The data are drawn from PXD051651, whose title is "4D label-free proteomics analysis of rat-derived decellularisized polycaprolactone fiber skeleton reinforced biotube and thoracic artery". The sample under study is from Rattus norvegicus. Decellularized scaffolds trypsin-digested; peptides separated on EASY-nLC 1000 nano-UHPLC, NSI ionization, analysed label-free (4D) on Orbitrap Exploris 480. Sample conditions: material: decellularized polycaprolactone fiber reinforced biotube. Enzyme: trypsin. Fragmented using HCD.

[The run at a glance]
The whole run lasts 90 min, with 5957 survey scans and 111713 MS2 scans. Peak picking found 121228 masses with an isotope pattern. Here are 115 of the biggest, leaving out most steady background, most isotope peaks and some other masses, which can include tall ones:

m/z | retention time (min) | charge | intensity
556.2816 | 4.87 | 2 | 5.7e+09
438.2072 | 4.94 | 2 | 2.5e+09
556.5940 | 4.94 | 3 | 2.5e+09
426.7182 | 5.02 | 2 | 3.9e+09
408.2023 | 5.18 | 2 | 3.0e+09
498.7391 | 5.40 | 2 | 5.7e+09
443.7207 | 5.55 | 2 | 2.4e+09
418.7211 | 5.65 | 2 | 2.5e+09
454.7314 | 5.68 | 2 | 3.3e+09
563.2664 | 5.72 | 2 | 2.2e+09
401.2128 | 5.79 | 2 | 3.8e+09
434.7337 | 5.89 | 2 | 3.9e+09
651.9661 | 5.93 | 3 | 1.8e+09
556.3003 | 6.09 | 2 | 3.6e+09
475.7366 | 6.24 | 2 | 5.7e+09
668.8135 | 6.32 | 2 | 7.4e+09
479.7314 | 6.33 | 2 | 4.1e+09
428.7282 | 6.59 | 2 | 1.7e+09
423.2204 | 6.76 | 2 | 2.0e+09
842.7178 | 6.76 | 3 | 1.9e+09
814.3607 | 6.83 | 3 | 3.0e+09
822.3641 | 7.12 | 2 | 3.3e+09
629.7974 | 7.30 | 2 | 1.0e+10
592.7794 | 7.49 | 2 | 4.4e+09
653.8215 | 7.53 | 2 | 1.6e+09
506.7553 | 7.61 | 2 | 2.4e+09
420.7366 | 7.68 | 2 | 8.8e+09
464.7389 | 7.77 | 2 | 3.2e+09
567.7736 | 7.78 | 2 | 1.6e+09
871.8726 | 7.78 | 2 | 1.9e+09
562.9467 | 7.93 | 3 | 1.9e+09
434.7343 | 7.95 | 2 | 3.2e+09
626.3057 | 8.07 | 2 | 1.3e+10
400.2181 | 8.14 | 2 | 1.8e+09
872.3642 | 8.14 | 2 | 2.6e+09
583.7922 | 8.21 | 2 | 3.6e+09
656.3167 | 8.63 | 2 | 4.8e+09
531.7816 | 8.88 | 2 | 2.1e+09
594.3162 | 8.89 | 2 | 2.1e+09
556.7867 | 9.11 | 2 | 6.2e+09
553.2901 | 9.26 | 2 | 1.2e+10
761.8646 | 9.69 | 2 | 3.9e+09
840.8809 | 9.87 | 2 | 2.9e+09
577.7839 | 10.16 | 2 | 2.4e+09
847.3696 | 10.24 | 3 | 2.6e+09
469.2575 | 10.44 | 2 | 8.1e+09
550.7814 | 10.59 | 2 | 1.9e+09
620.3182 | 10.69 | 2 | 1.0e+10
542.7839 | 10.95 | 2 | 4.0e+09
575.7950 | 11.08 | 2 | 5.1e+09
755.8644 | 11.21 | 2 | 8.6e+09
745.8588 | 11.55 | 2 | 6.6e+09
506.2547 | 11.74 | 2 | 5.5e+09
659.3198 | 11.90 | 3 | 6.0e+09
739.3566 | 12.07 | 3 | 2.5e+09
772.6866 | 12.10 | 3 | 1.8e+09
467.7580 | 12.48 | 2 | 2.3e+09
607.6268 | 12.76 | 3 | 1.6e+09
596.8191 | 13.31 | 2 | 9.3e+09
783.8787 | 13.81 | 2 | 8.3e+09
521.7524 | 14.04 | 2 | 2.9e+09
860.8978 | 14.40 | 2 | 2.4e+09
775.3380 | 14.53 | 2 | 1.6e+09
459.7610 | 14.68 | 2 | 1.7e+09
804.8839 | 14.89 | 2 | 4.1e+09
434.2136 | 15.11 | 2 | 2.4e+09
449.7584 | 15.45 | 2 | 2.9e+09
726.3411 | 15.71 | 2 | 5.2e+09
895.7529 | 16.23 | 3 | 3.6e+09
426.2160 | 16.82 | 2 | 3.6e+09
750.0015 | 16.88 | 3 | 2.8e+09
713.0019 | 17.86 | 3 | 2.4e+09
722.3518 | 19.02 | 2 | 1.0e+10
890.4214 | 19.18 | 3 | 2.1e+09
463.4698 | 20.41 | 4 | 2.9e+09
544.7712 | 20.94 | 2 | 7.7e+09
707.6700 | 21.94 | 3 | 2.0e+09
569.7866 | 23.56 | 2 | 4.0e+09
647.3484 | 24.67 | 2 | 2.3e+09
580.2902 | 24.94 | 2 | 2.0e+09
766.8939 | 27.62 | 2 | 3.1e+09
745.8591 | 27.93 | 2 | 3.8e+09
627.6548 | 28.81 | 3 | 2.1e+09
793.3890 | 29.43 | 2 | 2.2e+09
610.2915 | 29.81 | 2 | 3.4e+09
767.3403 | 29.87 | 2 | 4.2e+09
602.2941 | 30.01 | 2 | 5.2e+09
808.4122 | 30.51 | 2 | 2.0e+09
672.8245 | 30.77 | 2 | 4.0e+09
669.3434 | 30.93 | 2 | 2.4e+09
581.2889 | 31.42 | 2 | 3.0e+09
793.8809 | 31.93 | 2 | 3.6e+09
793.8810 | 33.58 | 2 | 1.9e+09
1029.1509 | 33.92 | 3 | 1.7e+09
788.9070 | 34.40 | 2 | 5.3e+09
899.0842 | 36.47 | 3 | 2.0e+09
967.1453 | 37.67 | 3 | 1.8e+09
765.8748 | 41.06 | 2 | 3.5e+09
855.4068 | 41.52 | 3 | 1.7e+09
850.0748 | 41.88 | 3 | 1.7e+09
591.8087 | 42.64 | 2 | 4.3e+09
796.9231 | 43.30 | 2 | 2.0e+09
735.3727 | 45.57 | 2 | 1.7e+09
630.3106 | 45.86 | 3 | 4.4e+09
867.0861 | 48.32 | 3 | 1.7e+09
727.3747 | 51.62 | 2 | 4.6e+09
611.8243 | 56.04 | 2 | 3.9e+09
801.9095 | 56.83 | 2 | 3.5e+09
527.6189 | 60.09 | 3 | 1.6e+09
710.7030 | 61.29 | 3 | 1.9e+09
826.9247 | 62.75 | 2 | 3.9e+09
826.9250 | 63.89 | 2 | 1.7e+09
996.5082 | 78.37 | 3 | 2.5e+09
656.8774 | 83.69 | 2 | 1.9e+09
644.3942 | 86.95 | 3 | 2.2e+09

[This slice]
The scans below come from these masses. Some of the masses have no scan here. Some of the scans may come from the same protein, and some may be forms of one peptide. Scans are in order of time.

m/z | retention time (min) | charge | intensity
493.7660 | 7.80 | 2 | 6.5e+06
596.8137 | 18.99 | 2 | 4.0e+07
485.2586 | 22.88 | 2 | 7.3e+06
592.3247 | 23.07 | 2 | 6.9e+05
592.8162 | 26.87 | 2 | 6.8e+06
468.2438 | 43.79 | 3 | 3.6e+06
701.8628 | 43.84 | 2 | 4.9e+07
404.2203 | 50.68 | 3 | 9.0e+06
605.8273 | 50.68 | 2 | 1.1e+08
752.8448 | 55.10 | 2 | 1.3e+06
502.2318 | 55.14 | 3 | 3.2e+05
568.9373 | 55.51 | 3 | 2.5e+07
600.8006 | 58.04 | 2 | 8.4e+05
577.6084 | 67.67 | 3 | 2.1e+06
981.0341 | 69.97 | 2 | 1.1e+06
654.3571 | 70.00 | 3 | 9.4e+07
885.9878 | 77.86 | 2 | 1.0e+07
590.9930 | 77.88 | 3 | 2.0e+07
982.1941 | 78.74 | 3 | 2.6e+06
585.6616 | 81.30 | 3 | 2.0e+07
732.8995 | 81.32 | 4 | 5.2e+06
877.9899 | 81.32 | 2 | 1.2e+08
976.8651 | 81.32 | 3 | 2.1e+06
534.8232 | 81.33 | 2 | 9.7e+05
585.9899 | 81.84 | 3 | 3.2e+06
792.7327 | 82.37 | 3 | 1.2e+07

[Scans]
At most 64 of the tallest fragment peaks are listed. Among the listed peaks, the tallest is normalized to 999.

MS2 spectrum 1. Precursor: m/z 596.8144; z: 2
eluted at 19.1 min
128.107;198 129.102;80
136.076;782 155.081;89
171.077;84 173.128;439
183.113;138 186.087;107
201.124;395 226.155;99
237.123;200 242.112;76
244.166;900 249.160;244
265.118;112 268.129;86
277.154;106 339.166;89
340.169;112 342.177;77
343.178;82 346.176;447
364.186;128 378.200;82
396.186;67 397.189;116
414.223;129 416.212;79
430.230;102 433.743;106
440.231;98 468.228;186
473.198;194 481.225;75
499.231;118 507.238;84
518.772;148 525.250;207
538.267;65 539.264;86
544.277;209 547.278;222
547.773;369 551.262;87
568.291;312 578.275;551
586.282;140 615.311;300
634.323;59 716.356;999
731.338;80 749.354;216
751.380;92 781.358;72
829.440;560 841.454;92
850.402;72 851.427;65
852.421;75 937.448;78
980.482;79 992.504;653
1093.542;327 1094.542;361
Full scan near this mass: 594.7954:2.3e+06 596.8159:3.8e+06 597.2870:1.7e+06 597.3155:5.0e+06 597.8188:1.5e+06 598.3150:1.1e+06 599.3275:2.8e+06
Matches: {"VTYLTAQGDPK": 0.99}
Assignments:
129.102 → y1-18
136.076 → immonium Y
173.128 → a2
183.113 → b2-18
186.087 → QG internal
201.124 → b2
226.155 → y2-18
237.123 → TY-28 internal
244.166 → y2
249.160 → YL-28 internal
265.118 → TY internal
277.154 → YL internal
346.176 → b3-18
364.186 → b3
378.200 → TYL internal
416.212 → y4
538.267 → y10-18(2+)
544.277 → y5
547.278 → y10(2+)
615.311 → y6
716.356 → y7
829.440 → y8
992.504 → y9
1093.542 → y10
1094.542 → y10 M+1

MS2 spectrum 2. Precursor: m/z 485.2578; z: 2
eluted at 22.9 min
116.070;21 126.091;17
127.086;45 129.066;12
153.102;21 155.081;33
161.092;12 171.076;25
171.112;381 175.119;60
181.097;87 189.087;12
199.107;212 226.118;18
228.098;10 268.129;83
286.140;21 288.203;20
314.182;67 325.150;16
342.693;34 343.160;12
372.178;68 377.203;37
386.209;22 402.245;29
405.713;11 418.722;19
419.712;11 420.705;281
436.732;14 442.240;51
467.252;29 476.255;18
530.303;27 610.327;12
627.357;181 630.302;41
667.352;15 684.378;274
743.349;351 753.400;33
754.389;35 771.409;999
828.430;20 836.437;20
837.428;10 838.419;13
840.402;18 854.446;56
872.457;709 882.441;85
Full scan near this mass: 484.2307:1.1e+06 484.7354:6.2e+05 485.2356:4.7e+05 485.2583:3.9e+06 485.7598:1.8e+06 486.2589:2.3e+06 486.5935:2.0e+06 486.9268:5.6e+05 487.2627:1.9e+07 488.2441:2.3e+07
Matches: {"PTSGPQNLR": 0.99}
Assignments:
127.086 → GP-28 internal
155.081 → GP internal
161.092 → TS-28 internal
171.076 → TS-18 internal
171.112 → a2
175.119 → y1
181.097 → b2-18
189.087 → TS internal
199.107 → b2
226.118 → PQ internal
268.129 → b3-18
286.140 → b3
288.203 → y2
314.182 → y5(2+)
325.150 → b4-18
342.693 → y6(2+)
343.160 → b4
377.203 → y7-18(2+)
386.209 → y7(2+)
402.245 → y3
436.732 → y8(2+)
476.255 → precursor-18(2+)
530.303 → y4
610.327 → y5-17
627.357 → y5
667.352 → y6-17
684.378 → y6
753.400 → y7-18
754.389 → y7-17
771.409 → y7
854.446 → y8-18
872.457 → y8

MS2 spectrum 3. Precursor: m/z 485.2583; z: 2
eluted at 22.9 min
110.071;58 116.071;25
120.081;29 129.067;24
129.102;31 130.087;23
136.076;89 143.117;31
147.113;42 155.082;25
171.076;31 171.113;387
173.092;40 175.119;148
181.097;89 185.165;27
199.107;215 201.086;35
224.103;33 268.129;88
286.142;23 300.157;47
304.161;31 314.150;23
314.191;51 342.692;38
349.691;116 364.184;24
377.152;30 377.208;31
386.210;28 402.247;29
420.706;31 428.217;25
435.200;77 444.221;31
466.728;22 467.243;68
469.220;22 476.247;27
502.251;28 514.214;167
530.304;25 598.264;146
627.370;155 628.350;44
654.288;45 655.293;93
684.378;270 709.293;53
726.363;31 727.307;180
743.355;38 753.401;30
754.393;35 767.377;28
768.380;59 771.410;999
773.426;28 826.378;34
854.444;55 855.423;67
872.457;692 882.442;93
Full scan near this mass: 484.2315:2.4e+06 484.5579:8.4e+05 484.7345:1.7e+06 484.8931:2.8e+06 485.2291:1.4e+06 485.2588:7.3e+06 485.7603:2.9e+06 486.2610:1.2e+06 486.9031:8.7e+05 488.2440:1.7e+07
The same precursor as scan 2 and at about the same time. The peaks in common include scan 2's y1, y3, y4, y6, y6(2+), y7, y7(2+) and y8.
Matches: {"PTSGPQNLR": 0.99}
Assignments:
155.082 → GP internal
171.113 → a2
175.119 → y1
181.097 → b2-18
199.107 → b2
268.129 → b3-18
286.142 → b3
342.692 → y6(2+)
386.210 → y7(2+)
402.247 → y3
428.217 → y8-17(2+)
530.304 → y4
684.378 → y6
753.401 → y7-18
771.410 → y7
854.444 → y8-18
855.423 → y8-17
872.457 → y8

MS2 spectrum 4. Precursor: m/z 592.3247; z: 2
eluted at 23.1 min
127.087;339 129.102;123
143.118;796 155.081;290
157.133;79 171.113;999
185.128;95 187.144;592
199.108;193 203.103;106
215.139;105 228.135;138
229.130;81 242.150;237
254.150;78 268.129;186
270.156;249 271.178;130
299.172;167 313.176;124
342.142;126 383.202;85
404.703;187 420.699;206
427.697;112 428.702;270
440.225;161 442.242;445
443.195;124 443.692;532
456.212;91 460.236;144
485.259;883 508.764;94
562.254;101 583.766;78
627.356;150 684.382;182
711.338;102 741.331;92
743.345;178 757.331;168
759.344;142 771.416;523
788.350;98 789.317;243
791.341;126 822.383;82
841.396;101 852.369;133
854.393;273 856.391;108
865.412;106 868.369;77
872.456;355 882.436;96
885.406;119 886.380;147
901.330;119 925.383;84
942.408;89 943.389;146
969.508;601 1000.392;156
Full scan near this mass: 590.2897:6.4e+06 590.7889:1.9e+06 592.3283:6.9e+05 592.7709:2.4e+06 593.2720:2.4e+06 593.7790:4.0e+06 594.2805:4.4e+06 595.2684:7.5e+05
Relative to scan 3, this peptide measures about 214.13 Da heavier. Recurring here: that scan's y6, y7 and y8.
Matches: {"TLPTSGPQNLR": 0.99}
Assignments:
187.144 → a2
215.139 → b2
271.178 → y2-17
485.259 → y9(2+)
627.356 → y5
684.382 → y6
771.416 → y7
872.456 → y8
969.508 → y9

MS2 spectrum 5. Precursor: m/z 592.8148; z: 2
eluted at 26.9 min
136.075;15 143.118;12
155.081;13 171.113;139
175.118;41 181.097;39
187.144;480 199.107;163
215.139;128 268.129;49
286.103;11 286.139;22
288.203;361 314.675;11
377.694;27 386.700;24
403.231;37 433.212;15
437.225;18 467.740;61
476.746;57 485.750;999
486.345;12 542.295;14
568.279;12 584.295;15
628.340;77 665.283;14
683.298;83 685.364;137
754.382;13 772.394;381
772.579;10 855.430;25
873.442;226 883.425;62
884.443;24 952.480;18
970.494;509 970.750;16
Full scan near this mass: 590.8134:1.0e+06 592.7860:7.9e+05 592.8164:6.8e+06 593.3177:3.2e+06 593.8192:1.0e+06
Compared with scan 4, the neutral mass is about 0.98 Da heavier. The peaks in common include scan 4's b2. Moved by the same mass: scan 4's y5 to 628.340, y6 to 685.364, y7 to 772.394, y8 to 873.442, y9 to 970.494.
Matches: {"TLPTSGPQN[Deamidated]LR": 0.99}
Assignments:
155.081 → GP internal
171.113 → PT-28 internal
175.118 → y1
181.097 → PT-18 internal
187.144 → a2
199.107 → PT internal
215.139 → b2
268.129 → PTS-18 internal
286.139 → PTS internal
288.203 → y2
314.675 → y5(2+)
377.694 → y7-18(2+)
386.700 → y7(2+)
403.231 → y3
437.225 → y8(2+)
476.746 → y9-18(2+)
485.750 → y9(2+)
542.295 → y10(2+)
628.340 → y5
685.364 → y6
754.382 → y7-18
772.394 → y7
855.430 → y8-18
873.442 → y8
952.480 → y9-18
970.494 → y9

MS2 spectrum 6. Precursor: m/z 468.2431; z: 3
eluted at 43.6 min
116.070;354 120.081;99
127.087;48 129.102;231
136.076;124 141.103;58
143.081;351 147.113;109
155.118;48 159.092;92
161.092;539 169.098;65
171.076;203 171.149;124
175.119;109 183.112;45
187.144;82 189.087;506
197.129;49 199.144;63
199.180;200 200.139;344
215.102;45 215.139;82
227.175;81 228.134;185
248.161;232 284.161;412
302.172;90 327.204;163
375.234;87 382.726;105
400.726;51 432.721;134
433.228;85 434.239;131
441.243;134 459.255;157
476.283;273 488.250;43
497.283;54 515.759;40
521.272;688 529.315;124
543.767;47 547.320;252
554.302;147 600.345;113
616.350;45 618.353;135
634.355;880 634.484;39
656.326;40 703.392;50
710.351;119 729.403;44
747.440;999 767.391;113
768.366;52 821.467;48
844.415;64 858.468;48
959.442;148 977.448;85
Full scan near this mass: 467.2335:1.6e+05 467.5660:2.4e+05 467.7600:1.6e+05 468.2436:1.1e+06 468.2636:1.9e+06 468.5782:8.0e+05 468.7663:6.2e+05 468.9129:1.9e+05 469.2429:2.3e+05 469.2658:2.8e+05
Matches: {"NLVVDDEAATSLR": 0.99}
Assignments:
175.119 → y1
200.139 → a2
228.134 → b2
284.161 → TSL-18 internal
302.172 → TSL internal
327.204 → b3
375.234 → y3
459.255 → y4-17
476.283 → y4
529.315 → y5-18
547.320 → y5
600.345 → y6-18
618.353 → y6
656.326 → b6
844.415 → y8-18
959.442 → y9-18
977.448 → y9

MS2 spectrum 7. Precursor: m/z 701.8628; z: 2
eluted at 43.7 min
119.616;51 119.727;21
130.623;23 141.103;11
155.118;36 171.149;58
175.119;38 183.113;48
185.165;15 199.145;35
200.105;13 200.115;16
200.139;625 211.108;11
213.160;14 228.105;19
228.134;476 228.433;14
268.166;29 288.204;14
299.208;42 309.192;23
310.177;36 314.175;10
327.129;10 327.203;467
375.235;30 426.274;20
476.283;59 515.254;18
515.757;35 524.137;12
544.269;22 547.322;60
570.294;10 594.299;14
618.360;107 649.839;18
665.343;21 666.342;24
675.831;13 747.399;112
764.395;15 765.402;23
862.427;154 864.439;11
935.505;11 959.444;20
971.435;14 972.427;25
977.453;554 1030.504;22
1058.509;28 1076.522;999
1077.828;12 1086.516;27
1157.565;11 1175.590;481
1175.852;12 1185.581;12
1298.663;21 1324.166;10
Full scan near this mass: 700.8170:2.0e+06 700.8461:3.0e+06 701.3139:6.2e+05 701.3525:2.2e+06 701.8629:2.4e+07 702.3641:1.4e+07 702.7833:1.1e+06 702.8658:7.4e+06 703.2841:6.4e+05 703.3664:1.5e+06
The same neutral mass as scan 6, in a different charge state and at about the same time. Shared peaks include scan 6's b2, b3, y1, y3, y4, y5, y6 and y9.
Matches: {"NLVVDDEAATSLR": 0.99}
Assignments:
171.149 → VV-28 internal
175.119 → y1
185.165 → LV-28 internal
199.145 → VV internal
200.139 → a2
211.108 → b2-17
213.160 → LV internal
228.134 → b2
288.204 → y2
299.208 → a3
309.192 → b3-18
310.177 → b3-17
327.203 → b3
375.235 → y3
426.274 → b4
476.283 → y4
547.322 → y5
618.360 → y6
747.399 → y7
862.427 → y8
959.444 → y9-18
977.453 → y9
1058.509 → y10-18
1076.522 → y10
1175.590 → y11

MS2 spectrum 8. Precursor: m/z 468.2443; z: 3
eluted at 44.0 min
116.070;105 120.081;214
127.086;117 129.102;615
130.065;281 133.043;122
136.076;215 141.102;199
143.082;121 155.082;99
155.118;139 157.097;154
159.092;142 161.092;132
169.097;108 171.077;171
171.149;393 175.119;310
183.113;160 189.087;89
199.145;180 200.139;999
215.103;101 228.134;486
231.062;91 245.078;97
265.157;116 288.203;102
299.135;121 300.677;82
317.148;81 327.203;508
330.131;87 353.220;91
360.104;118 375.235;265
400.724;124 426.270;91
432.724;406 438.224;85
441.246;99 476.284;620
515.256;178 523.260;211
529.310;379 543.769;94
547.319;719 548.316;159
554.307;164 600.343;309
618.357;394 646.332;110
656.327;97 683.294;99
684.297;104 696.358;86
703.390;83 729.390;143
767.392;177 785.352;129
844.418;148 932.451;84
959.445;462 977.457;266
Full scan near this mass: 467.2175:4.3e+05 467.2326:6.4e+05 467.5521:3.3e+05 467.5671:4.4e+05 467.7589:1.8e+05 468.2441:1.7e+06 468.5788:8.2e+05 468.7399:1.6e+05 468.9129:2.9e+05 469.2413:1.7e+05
Same neutral mass as scan 7, in a different charge state and at about the same time. The peaks in common include that scan's b4, y1, y2, y3, y4, y5, y6 and y9.
Matches: {"NLVVDDEAATSLR": 0.99}
Assignments:
143.082 → AA internal
161.092 → TS-28 internal
171.077 → TS-18 internal
171.149 → VV-28 internal
175.119 → y1
189.087 → TS internal
199.145 → VV internal
200.139 → a2
215.103 → VD internal
228.134 → b2
231.062 → DD internal
245.078 → DE internal
265.157 → y5-18(2+)
288.203 → y2
300.677 → y6-18(2+)
327.203 → b3
330.131 → VDD internal
360.104 → DDE internal
375.235 → y3
426.270 → b4
476.284 → y4
529.310 → y5-18
547.319 → y5
600.343 → y6-18
618.357 → y6
656.327 → b6
729.390 → y7-18
844.418 → y8-18
959.445 → y9-18
977.457 → y9

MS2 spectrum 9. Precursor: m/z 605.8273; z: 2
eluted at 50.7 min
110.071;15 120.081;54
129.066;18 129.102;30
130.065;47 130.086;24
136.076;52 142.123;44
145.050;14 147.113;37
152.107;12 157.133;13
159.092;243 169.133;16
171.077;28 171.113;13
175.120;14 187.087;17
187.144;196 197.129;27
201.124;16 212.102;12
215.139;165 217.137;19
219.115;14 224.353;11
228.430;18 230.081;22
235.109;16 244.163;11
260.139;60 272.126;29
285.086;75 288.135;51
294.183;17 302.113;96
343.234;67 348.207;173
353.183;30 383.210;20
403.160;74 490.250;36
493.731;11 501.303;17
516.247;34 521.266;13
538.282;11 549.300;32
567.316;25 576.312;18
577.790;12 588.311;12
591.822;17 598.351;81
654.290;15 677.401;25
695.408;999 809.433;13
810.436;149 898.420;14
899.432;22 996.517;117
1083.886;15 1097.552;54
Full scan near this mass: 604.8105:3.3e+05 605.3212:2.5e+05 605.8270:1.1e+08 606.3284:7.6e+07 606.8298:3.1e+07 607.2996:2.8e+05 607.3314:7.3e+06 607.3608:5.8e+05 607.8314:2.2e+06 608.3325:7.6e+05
Matches: {"ITWDPPSAPVK": 0.99}
Assignments:
129.102 → y1-18
130.086 → y1-17
147.113 → y1
159.092 → immonium W
187.144 → a2
197.129 → b2-18
215.139 → b2
260.139 → TW-28 internal
288.135 → TW internal
302.113 → WD internal
343.234 → y3
348.207 → y7(2+)
353.183 → PPSA internal
383.210 → b3-18
403.160 → TWD internal
490.250 → y9-17(2+)
501.303 → y5
516.247 → b4
549.300 → PPSAPV internal
598.351 → y6
677.401 → y7-18
695.408 → y7
810.436 → y8
996.517 → y9
1097.552 → y10

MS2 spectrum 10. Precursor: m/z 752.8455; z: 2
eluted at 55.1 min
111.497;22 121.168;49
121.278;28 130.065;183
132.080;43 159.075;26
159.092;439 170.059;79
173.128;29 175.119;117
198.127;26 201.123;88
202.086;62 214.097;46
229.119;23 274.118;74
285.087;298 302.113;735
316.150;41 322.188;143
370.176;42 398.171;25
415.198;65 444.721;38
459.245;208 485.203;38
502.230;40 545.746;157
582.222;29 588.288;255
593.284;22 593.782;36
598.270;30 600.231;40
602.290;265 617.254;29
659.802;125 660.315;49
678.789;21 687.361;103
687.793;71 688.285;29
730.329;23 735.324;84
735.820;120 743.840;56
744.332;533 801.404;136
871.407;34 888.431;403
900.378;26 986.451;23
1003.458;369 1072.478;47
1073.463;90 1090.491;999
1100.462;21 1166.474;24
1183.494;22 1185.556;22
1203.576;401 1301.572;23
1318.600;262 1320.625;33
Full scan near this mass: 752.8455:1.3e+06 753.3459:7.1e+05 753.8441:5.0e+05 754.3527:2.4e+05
Matches: {"WDISDSNVEHFR": 0.99}
Assignments:
159.092 → immonium W
173.128 → IS-28 internal
175.119 → y1
201.123 → IS internal
229.119 → DI internal
274.118 → a2
302.113 → b2
316.150 → DIS internal
322.188 → y2
415.198 → b3
444.721 → y7(2+)
459.245 → y3
502.230 → b4
545.746 → y9(2+)
588.288 → y4
593.284 → y10-18(2+)
593.782 → y10-17(2+)
602.290 → y10(2+)
617.254 → b5
659.802 → y11(2+)
687.361 → y5
743.840 → precursor-18(2+)
744.332 → precursor-17(2+)
801.404 → y6
871.407 → y7-17
888.431 → y7
900.378 → b8-17
1003.458 → y8
1072.478 → y9-18
1073.463 → y9-17
1090.491 → y9
1166.474 → b10-17
1183.494 → b10
1185.556 → y10-18
1203.576 → y10
1301.572 → y11-17
1318.600 → y11

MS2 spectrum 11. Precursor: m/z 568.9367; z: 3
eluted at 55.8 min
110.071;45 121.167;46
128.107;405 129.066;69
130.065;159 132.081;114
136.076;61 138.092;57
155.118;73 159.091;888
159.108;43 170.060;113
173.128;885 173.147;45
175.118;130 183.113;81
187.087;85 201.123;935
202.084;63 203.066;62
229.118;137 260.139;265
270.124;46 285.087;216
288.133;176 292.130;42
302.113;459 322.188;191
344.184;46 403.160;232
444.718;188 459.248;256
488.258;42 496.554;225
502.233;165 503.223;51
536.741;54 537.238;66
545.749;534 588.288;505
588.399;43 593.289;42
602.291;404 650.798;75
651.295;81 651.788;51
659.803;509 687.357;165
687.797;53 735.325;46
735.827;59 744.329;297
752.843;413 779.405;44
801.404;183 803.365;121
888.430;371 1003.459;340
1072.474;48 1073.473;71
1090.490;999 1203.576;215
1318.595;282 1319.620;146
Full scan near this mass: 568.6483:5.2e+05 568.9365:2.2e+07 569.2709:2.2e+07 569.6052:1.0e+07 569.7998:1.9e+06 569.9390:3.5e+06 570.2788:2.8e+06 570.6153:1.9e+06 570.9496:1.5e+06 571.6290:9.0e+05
Against scan 10, this peptide measures about 200.11 Da heavier. The peaks in common include scan 10's y7(2+), y8, y9, y9(2+), y10, y10(2+), y11 and y11(2+). Moved by the same mass: that scan's b2 to 502.233 (b4 here).
Matches: {"VTWDISDSNVEHFR": 0.99}
Assignments:
110.071 → immonium H
159.091 → immonium W
173.128 → a2
175.118 → y1
183.113 → b2-18
201.123 → b2
203.066 → SD internal
229.118 → DI internal
260.139 → TW-28 internal
270.124 → TW-18 internal
288.133 → TW internal
302.113 → WD internal
322.188 → y2
344.184 → y5(2+)
403.160 → TWD internal
444.718 → y7(2+)
459.248 → y3
502.233 → b4
536.741 → y9-18(2+)
537.238 → y9-17(2+)
545.749 → y9(2+)
588.288 → y4
593.289 → y10-18(2+)
602.291 → y10(2+)
650.798 → y11-18(2+)
651.295 → y11-17(2+)
659.803 → y11(2+)
687.357 → y5
744.329 → y12-17(2+)
752.843 → y12(2+)
801.404 → y6
803.365 → y13(2+)
888.430 → y7
1003.459 → y8
1072.474 → y9-18
1073.473 → y9-17
1090.490 → y9
1203.576 → y10
1318.595 → y11

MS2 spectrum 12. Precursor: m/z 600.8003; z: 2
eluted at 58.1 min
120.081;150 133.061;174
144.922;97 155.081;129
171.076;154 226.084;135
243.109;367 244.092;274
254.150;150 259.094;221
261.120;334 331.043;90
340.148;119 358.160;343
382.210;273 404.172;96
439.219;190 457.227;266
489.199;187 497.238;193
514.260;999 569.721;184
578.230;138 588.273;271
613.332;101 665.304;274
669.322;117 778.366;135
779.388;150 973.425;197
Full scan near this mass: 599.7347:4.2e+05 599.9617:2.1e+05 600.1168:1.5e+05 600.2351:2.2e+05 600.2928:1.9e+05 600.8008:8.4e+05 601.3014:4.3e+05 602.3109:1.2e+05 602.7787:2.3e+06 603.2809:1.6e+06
Matches: {"EEVVMVPGVQN": 0.99}
Assignments:
133.061 → y1
155.081 → PG internal
243.109 → y2-18
244.092 → y2-17
254.150 → VPG internal
259.094 → b2
261.120 → y2
340.148 → b3-18
358.160 → b3
382.210 → PGVQ internal
439.219 → b4-18
457.227 → b4
497.238 → y5-17
514.260 → y5
588.273 → b5
613.332 → y6
669.322 → b6-18

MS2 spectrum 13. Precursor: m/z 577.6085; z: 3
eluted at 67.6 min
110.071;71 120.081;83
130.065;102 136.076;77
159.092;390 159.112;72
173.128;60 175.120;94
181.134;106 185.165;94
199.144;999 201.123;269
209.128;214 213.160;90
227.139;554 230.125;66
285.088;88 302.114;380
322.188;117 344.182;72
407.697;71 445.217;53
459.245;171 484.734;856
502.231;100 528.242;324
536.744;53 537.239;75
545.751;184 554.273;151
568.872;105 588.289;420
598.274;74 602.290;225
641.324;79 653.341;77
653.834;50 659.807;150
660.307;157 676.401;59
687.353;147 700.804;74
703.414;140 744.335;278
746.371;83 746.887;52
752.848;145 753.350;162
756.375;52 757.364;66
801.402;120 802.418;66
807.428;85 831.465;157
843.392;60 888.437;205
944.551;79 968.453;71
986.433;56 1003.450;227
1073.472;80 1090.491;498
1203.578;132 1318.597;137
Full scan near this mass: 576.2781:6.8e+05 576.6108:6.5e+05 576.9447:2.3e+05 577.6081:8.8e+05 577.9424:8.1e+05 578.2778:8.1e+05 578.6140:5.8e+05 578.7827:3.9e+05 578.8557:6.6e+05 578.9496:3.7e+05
Relative to scan 11, this peptide measures about 26.02 Da heavier. The peaks in common include scan 11's y8, y9, y9(2+), y10, y10(2+), y11, y11(2+) and y12(2+). Moved by the same mass: scan 11's b2 to 227.139, b4 to 528.242.
Matches: {"[Delta:H(2)C(2)]-VTWDISDSNVEHFR": 0.80}
Assignments:
110.071 → immonium H
120.081 → immonium F
159.092 → immonium W
173.128 → IS-28 internal
175.120 → y1
199.144 → a2
201.123 → IS internal
209.128 → b2-18
227.139 → b2
230.125 → y3(2+)
302.114 → WD internal
322.188 → y2
344.182 → y5(2+)
459.245 → y3
502.231 → y8(2+)
528.242 → b4
536.744 → y9-18(2+)
537.239 → y9-17(2+)
545.751 → y9(2+)
588.289 → y4
602.290 → y10(2+)
641.324 → b5
659.807 → y11(2+)
660.307 → y11(2+) M+1
687.353 → y5
744.335 → y12-17(2+)
752.848 → y12(2+)
753.350 → y12(2+) M+1
801.402 → y6
843.392 → b7
888.437 → y7
986.433 → y8-17
1003.450 → y8
1073.472 → y9-17
1090.491 → y9
1203.578 → y10
1318.597 → y11

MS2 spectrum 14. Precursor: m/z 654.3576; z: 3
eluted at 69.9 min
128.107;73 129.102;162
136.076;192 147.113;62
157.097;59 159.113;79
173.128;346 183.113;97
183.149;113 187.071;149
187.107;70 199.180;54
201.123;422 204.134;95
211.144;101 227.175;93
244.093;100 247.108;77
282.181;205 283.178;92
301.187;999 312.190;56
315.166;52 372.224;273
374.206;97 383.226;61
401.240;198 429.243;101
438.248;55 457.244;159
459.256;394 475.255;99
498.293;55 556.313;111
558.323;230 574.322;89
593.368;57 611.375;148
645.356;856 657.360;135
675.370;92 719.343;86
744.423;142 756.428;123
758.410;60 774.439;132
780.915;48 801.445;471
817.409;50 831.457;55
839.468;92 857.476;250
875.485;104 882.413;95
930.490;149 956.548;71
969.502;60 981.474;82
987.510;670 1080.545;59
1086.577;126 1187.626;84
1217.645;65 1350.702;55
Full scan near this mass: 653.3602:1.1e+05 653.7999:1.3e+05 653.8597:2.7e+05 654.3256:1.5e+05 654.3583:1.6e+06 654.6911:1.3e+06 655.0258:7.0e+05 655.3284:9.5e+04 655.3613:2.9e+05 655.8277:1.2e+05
Matches: {"VTVTPIYTVGEGVSVSAPGK": 0.99}
Assignments:
129.102 → y1-18
136.076 → immonium Y
147.113 → y1
157.097 → VG internal
173.128 → a2
183.113 → b2-18
183.149 → PI-28 internal
187.071 → GE internal
187.107 → y2-17
201.123 → b2
204.134 → y2
211.144 → PI internal
244.093 → GEG internal
282.181 → b3-18
283.178 → y3-18
301.187 → y3
312.190 → TPI internal
372.224 → y4
374.206 → PIY internal
383.226 → b4-18
401.240 → b4
459.256 → y5
475.255 → TPIY internal
498.293 → b5
558.323 → y6
574.322 → PIYTV internal
593.368 → b6-18
611.375 → b6
645.356 → y7
744.423 → y8
756.428 → b7-18
774.439 → b7
780.915 → y16(2+)
801.445 → y9
857.476 → b8-18
875.485 → b8
930.490 → y10
956.548 → b9-18
969.502 → y11-18
987.510 → y11
1086.577 → y12
1187.626 → y13
1217.645 → b12
1350.702 → y14

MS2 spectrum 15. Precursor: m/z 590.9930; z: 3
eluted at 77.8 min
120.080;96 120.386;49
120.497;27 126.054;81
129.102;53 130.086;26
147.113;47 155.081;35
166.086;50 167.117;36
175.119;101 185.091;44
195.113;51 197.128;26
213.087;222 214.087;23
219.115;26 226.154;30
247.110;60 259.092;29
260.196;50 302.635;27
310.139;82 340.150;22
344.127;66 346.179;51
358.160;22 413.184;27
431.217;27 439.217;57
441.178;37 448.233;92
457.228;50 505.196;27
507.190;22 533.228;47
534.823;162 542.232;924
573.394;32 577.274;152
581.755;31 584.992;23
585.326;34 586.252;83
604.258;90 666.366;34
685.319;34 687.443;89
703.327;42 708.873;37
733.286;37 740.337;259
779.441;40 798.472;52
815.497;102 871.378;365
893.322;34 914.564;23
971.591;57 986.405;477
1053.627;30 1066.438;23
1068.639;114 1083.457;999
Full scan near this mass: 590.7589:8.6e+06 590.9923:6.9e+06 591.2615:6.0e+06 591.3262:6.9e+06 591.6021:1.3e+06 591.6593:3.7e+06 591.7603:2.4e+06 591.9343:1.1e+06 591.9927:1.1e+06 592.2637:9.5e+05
Compared with scan 12, this peptide measures about 570.37 Da heavier. Recurring here: that scan's b2, b3 and b4.
Matches: {"EEVVM[Oxidation]VPGVQNSLLLK": 0.99}
Assignments:
129.102 → y1-18
130.086 → y1-17
147.113 → y1
259.092 → b2
260.196 → y2
340.150 → b3-18
346.179 → VVM[Oxidation] internal
358.160 → b3
439.217 → b4-18
457.228 → b4
534.823 → y10(2+)
573.394 → y5
584.992 → precursor-18(3+)
585.326 → precursor-18(3+) M+1
586.252 → b5-18
604.258 → b5
685.319 → b6-18
687.443 → y6
703.327 → b6
798.472 → y7-17
815.497 → y7
914.564 → y8
971.591 → y9
1068.639 → y10

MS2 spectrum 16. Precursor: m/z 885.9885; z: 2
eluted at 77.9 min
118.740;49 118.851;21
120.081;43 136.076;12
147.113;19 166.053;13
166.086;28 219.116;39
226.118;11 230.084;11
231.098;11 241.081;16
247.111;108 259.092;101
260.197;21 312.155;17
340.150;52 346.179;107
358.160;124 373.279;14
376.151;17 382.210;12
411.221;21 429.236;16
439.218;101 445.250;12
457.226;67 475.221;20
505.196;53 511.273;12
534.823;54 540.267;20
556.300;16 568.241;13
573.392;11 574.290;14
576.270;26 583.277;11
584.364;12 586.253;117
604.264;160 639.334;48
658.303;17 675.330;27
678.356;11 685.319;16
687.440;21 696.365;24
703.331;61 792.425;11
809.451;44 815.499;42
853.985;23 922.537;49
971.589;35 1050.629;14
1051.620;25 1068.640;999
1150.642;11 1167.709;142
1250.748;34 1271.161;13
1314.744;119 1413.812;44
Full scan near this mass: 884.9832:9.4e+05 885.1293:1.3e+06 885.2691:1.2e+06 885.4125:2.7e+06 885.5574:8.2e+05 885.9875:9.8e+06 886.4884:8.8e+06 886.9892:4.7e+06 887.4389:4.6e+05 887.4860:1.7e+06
Same neutral mass as scan 15, at another charge and at about the same time. Recurring here: that scan's y1, y2, y5, y6, y7, y9, y10 and y10(2+).
Matches: {"EEVVM[Oxidation]VPGVQNSLLLK": 0.99}
Assignments:
147.113 → y1
219.116 → VM[Oxidation]-28 internal
231.098 → a2
241.081 → b2-18
247.111 → VM[Oxidation] internal
259.092 → b2
260.197 → y2
340.150 → b3-18
346.179 → VVM[Oxidation] internal
358.160 → b3
373.279 → y3
382.210 → PGVQ internal
429.236 → a4
439.218 → b4-18
445.250 → VVM[Oxidation]V internal
457.226 → b4
475.221 → EVVM[Oxidation] internal
534.823 → y10(2+)
540.267 → b5-64
573.392 → y5
576.270 → a5
584.364 → y11(2+)
586.253 → b5-18
604.264 → b5
639.334 → b6-64
685.319 → b6-18
687.440 → y6
703.331 → b6
815.499 → y7
853.985 → precursor-64(2+)
971.589 → y9
1050.629 → y10-18
1051.620 → y10-17
1068.640 → y10
1167.709 → y11
1250.748 → y12-64
1314.744 → y12
1413.812 → y13

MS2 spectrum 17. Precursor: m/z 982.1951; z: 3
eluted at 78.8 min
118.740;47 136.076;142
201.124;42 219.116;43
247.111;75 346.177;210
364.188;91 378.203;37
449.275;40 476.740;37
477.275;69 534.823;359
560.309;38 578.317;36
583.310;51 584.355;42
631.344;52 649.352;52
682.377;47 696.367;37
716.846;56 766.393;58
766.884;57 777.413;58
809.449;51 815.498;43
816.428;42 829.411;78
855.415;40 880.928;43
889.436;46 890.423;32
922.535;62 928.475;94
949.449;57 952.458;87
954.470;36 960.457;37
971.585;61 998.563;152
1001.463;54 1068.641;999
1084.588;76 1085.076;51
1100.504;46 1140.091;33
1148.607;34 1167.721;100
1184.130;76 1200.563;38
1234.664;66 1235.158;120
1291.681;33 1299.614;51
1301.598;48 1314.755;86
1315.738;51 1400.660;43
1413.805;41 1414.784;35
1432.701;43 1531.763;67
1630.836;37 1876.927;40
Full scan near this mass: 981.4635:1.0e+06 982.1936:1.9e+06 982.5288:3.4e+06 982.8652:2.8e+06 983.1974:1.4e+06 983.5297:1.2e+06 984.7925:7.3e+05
Compared with scan 16, this peptide measures about 1173.60 Da heavier. Shared peaks include that scan's y7, y9, y10, y10(2+), y11, y11(2+), y12 and y13. Shifted by that mass: that scan's b2 to 1432.701 (b13 here), b3 to 1531.763 (b14 here), b4 to 1630.836 (b15 here), b6 to 1876.927 (b17 here).
Matches: {"VTYLTAQGDPKEEVVM[Oxidation]VPGVQNSLLLK": 0.99}
Assignments:
136.076 → immonium Y
201.124 → b2
219.116 → VM[Oxidation]-28 internal
247.111 → VM[Oxidation] internal
346.177 → b3-18
364.188 → b3
378.203 → TYL internal
449.275 → y8-17(2+)
477.275 → b4
534.823 → y10(2+)
560.309 → b5-18
578.317 → b5
583.310 → PKEEV internal
584.355 → y11(2+)
631.344 → b6-18
649.352 → b6
682.377 → PKEEVV internal
716.846 → b13(2+)
766.393 → b14(2+)
777.413 → b7
815.498 → y7
816.428 → b8-18
880.928 → b16-17(2+)
889.436 → b16(2+)
949.449 → b9
971.585 → y9
998.563 → y18(2+)
1068.641 → y10
1084.588 → y20(2+)
1140.091 → y21-17(2+)
1148.607 → y21(2+)
1167.721 → y11
1184.130 → y22(2+)
1234.664 → y23(2+)
1235.158 → y23(2+) M+1
1314.755 → y12
1413.805 → y13
1432.701 → b13
1531.763 → b14
1630.836 → b15
1876.927 → b17

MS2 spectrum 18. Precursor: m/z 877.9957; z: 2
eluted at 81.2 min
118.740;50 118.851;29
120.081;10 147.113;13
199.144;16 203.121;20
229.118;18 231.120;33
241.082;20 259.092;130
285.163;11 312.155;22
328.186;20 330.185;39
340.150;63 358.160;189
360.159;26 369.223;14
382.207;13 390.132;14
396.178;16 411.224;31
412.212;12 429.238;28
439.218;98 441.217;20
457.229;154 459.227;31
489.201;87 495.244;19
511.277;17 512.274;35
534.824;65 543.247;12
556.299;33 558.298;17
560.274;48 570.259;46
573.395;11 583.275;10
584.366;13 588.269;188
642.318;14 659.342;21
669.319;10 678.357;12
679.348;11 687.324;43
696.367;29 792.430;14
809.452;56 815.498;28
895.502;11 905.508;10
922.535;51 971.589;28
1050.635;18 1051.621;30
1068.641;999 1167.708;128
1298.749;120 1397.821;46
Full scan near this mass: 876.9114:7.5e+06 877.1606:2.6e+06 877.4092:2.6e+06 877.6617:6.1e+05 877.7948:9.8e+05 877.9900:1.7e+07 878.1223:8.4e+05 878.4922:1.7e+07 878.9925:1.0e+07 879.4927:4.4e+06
Against scan 15, this peptide measures about 15.98 Da lighter. Recurring here: scan 15's b3, b4, y1, y5, y7, y9, y10 and y10(2+). Moved by the same mass: that scan's b5 to 588.269.
Matches: {"EEVVMVPGVQNSLLLK": 0.90}
Assignments:
147.113 → y1
199.144 → VV internal
229.118 → EV internal
241.082 → b2-18
259.092 → b2
328.186 → EVV internal
330.185 → VVM internal
340.150 → b3-18
358.160 → b3
382.207 → PGVQ internal
439.218 → b4-18
457.229 → b4
459.227 → EVVM internal
534.824 → y10(2+)
560.274 → a5
570.259 → b5-18
573.395 → y5
588.269 → b5
815.498 → y7
971.589 → y9
1050.635 → y10-18
1051.621 → y10-17
1068.641 → y10
1167.708 → y11
1298.749 → y12
1397.821 → y13

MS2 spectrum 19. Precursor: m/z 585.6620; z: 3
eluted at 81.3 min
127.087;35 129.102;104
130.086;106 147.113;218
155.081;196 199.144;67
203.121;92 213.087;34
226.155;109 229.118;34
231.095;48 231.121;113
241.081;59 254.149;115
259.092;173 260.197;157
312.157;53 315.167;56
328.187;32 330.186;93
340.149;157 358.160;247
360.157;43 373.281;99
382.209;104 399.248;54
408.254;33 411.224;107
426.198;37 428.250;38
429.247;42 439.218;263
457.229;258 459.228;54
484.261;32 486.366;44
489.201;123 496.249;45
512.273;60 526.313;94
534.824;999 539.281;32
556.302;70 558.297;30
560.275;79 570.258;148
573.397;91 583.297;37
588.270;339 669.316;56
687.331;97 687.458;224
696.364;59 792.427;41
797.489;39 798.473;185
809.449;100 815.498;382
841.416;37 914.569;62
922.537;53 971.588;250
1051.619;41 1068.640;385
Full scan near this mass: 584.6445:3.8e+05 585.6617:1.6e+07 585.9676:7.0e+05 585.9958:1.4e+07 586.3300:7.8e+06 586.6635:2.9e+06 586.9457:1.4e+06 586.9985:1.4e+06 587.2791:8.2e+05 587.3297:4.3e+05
The same neutral mass as scan 18, in a different charge state and at about the same time. Recurring here: that scan's b4, b5, y1, y5, y7, y9, y10 and y10(2+).
Matches: {"EEVVMVPGVQNSLLLK": 0.99}
Assignments:
127.087 → PG-28 internal
129.102 → y1-18
130.086 → y1-17
147.113 → y1
155.081 → PG internal
199.144 → VV internal
229.118 → EV internal
231.095 → a2
241.081 → b2-18
254.149 → VPG internal
259.092 → b2
260.197 → y2
315.167 → NSL internal
328.187 → EVV internal
330.186 → VVM internal
340.149 → b3-18
358.160 → b3
373.281 → y3
382.209 → PGVQ internal
399.248 → y7-18(2+)
408.254 → y7(2+)
428.250 → NSLL internal
439.218 → b4-18
457.229 → b4
459.228 → EVVM internal
486.366 → y4
496.249 → PGVQN internal
526.313 → y10-17(2+)
534.824 → y10(2+)
560.275 → a5
570.258 → b5-18
573.397 → y5
588.270 → b5
687.331 → b6
797.489 → y7-18
798.473 → y7-17
815.498 → y7
841.416 → b8
914.569 → y8
971.588 → y9
1051.619 → y10-17
1068.640 → y10

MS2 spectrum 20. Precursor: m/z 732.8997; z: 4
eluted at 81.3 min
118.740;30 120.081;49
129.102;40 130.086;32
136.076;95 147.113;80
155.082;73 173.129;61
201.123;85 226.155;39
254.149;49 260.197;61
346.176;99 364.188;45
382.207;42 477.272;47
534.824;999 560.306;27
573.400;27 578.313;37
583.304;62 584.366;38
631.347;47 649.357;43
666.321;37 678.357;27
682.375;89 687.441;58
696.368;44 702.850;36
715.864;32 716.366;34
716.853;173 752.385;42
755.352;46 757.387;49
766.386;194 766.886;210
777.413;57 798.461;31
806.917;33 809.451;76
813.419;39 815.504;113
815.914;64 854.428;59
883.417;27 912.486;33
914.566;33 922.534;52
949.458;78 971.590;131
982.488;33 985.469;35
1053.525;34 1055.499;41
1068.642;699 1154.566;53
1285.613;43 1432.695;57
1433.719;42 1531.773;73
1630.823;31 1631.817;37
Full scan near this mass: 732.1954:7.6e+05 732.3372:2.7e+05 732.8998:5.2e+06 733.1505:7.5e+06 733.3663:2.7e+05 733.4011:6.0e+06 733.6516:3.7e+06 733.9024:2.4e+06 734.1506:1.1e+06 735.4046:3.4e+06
Relative to scan 17, the neutral mass is about 15.99 Da lighter. The peaks in common include that scan's b14, b14(2+), b15, y7, y9, y10, y10(2+) and y11(2+).
Matches: {"VTYLTAQGDPKEEVVMVPGVQNSLLLK": 0.99}
Assignments:
129.102 → y1-18
130.086 → y1-17
136.076 → immonium Y
147.113 → y1
155.082 → PG internal
173.129 → a2
201.123 → b2
226.155 → PK internal
254.149 → VPG internal
260.197 → y2
346.176 → b3-18
364.188 → b3
382.207 → PGVQ internal
477.272 → b4
534.824 → y10(2+)
560.306 → b5-18
573.400 → y5
578.313 → b5
584.366 → y11(2+)
631.347 → b6-18
649.357 → b6
682.375 → PKEEVV internal
687.441 → y6
716.853 → b13(2+)
757.387 → b14-18(2+)
766.386 → b14(2+)
766.886 → b14(2+) M+1
777.413 → b7
806.917 → b15-18(2+)
815.504 → y7
815.914 → b15(2+)
914.566 → y8
949.458 → b9
971.590 → y9
1068.642 → y10
1432.695 → b13
1531.773 → b14
1630.823 → b15
1631.817 → b15 M+1

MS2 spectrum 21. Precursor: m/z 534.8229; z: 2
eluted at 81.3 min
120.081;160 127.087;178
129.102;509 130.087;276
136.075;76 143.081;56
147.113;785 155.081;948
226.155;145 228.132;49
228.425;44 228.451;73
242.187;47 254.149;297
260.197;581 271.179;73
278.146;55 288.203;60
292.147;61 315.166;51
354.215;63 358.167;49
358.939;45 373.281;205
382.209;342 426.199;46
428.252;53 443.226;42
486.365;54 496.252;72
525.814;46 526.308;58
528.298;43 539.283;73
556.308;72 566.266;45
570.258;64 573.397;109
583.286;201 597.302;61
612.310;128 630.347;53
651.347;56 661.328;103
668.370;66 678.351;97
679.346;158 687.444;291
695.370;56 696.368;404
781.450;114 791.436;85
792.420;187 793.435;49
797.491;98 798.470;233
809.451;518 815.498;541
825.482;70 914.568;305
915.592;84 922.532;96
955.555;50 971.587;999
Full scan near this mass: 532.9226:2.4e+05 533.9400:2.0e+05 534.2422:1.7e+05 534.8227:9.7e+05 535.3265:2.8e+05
Against scan 19, the neutral mass is about 686.33 Da lighter. Shared peaks include that scan's y1, y2, y3, y4, y5, y7, y8 and y9. Moved by the same mass: that scan's b8 to 155.081 (b2 here).
Matches: {"PGVQNSLLLK": 0.99}
Assignments:
127.087 → a2
129.102 → y1-18
130.087 → y1-17
147.113 → y1
155.081 → b2
226.155 → a3
228.132 → VQ internal
242.187 → y2-18
254.149 → b3
260.197 → y2
315.166 → NSL internal
354.215 → a4
373.281 → y3
382.209 → b4
428.252 → NSLL internal
443.226 → QNSL internal
486.365 → y4
496.252 → b5
525.814 → precursor-18(2+)
526.308 → precursor-17(2+)
573.397 → y5
583.286 → b6
668.370 → a7
678.351 → b7-18
679.346 → b7-17
687.444 → y6
696.368 → b7
791.436 → b8-18
792.420 → b8-17
797.491 → y7-18
798.470 → y7-17
809.451 → b8
815.498 → y7
914.568 → y8
922.532 → b9
971.587 → y9

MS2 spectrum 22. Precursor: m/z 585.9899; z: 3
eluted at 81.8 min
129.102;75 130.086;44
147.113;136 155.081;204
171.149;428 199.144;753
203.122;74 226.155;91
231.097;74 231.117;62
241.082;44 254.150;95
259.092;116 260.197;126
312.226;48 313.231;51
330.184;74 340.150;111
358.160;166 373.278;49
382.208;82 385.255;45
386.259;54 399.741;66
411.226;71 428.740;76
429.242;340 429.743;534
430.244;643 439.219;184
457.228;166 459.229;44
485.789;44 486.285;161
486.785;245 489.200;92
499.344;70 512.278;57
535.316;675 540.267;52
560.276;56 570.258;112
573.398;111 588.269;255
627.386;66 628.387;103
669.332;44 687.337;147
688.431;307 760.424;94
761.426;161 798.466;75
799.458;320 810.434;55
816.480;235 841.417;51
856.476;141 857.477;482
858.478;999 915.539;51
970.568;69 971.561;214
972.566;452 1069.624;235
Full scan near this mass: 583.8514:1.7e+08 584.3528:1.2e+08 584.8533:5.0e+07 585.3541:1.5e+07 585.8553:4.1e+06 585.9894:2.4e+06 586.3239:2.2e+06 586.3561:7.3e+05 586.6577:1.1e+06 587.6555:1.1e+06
Compared with scan 18, the neutral mass is about 0.97 Da heavier. The peaks in common include scan 18's b2, b3, b4, b5, y1 and y5. Shifted by that mass, divided by the ion's charge: scan 18's y7 to 816.480, y9 to 972.566, y10 to 1069.624, y10(2+) to 535.316.
Matches: {"EEVVMVPGVQN[Deamidated]SLLLK": 0.99}
Assignments:
129.102 → y1-18
130.086 → y1-17
147.113 → y1
155.081 → PG internal
171.149 → VV-28 internal
199.144 → VV internal
203.122 → VM-28 internal
231.097 → a2
231.117 → VM internal
241.082 → b2-18
254.150 → VPG internal
259.092 → b2
260.197 → y2
330.184 → VVM internal
340.150 → b3-18
358.160 → b3
373.278 → y3
382.208 → PGVQ internal
399.741 → y7-18(2+)
439.219 → b4-18
457.228 → b4
459.229 → EVVM internal
486.785 → y9(2+)
535.316 → y10(2+)
560.276 → a5
570.258 → b5-18
573.398 → y5
588.269 → b5
669.332 → b6-18
687.337 → b6
798.466 → y7-18
799.458 → y7-17
816.480 → y7
841.417 → b8
972.566 → y9
1069.624 → y10

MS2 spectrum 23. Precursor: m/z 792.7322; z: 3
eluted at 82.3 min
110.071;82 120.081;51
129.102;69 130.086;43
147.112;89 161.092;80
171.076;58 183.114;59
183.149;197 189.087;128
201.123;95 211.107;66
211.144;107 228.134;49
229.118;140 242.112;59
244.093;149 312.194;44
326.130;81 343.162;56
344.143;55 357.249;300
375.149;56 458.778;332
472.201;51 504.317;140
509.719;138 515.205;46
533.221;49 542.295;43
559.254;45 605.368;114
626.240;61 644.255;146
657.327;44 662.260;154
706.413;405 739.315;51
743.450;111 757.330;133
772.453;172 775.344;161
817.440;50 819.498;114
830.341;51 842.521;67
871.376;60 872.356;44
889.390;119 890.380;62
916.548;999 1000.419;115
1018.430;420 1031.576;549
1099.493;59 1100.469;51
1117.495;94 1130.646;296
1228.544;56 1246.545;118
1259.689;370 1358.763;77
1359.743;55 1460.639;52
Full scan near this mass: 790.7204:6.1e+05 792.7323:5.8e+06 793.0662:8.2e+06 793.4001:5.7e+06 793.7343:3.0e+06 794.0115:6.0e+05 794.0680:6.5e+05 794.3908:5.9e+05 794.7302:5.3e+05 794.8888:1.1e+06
Matches: {"TSADGTEINEVEVDPITTFPLK": 0.99}
Assignments:
120.081 → immonium F
129.102 → y1-18
130.086 → y1-17
147.112 → y1
161.092 → a2
171.076 → b2-18
183.149 → PI-28 internal
189.087 → b2
201.123 → EV-28 internal
211.107 → EV-18 internal
211.144 → PI internal
228.134 → IN internal
229.118 → EV internal
242.112 → b3-18
244.093 → NE internal
312.194 → PIT internal
343.162 → NEV internal
344.143 → EVD internal
357.249 → y3
375.149 → b4
458.778 → y8(2+)
472.201 → NEVE internal
504.317 → y4
515.205 → b6-18
533.221 → b6
605.368 → y5
644.255 → b7-18
662.260 → b7
706.413 → y6
757.330 → b8-18
775.344 → b8
819.498 → y7
871.376 → b9-18
872.356 → b9-17
889.390 → b9
916.548 → y8
1000.419 → b10-18
1018.430 → b10
1031.576 → y9
1099.493 → b11-18
1100.469 → b11-17
1117.495 → b11
1130.646 → y10
1228.544 → b12-18
1246.545 → b12
1259.689 → y11
1358.763 → y12
1460.639 → b14

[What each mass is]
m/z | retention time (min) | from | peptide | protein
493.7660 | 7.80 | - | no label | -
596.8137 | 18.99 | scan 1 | VTYLTAQGDPK | Col14a1
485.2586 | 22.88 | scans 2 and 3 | PTSGPQNLR | Col14a1
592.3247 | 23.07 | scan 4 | TLPTSGPQNLR | Col14a1
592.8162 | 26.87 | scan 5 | TLPTSGPQN[Deamidated]LR | Col14a1
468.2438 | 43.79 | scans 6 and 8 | NLVVDDEAATSLR | Col14a1
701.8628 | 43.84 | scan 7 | NLVVDDEAATSLR | Col14a1
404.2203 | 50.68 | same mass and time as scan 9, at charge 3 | ITWDPPSAPVK | Col14a1
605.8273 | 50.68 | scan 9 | ITWDPPSAPVK | Col14a1
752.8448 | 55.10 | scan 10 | WDISDSNVEHFR | Col14a1
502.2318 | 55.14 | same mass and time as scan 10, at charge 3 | WDISDSNVEHFR | Col14a1
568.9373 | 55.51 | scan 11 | VTWDISDSNVEHFR | Col14a1
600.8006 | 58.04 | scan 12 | EEVVMVPGVQN | Col14a1
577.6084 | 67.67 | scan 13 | [Delta:H(2)C(2)]-VTWDISDSNVEHFR (uncertain) | Col14a1, if the peptide is right
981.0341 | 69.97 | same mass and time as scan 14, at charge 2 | VTVTPIYTVGEGVSVSAPGK | Col14a1
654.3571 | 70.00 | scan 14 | VTVTPIYTVGEGVSVSAPGK | Col14a1
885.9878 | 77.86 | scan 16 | EEVVM[Oxidation]VPGVQNSLLLK | Col14a1
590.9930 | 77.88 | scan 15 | EEVVM[Oxidation]VPGVQNSLLLK | Col14a1
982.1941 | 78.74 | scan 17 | VTYLTAQGDPKEEVVM[Oxidation]VPGVQNSLLLK | Col14a1
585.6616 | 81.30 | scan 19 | EEVVMVPGVQNSLLLK | Col14a1
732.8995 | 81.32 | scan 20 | VTYLTAQGDPKEEVVMVPGVQNSLLLK | Col14a1
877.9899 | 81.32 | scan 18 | EEVVMVPGVQNSLLLK | Col14a1
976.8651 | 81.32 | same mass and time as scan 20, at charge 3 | VTYLTAQGDPKEEVVMVPGVQNSLLLK | Col14a1
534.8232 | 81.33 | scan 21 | PGVQNSLLLK | Col14a1
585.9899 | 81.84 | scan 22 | EEVVMVPGVQN[Deamidated]SLLLK | Col14a1
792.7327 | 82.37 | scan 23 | TSADGTEINEVEVDPITTFPLK | Col14a1

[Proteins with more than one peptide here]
- Scans 1, 2, 3, 4, 5, 6, 7, 8, 9, 10, 11, 12, 14, 15, 16, 17, 18, 19, 20, 21, 22 and 23: 13 peptides of Collagen alpha-1(XIV) chain (Col14a1, A6HRH1). These scans cover residues 571-592, 741-794, 804-834 and 845-855 of its 1794 residues. Scan 13 may belong here too.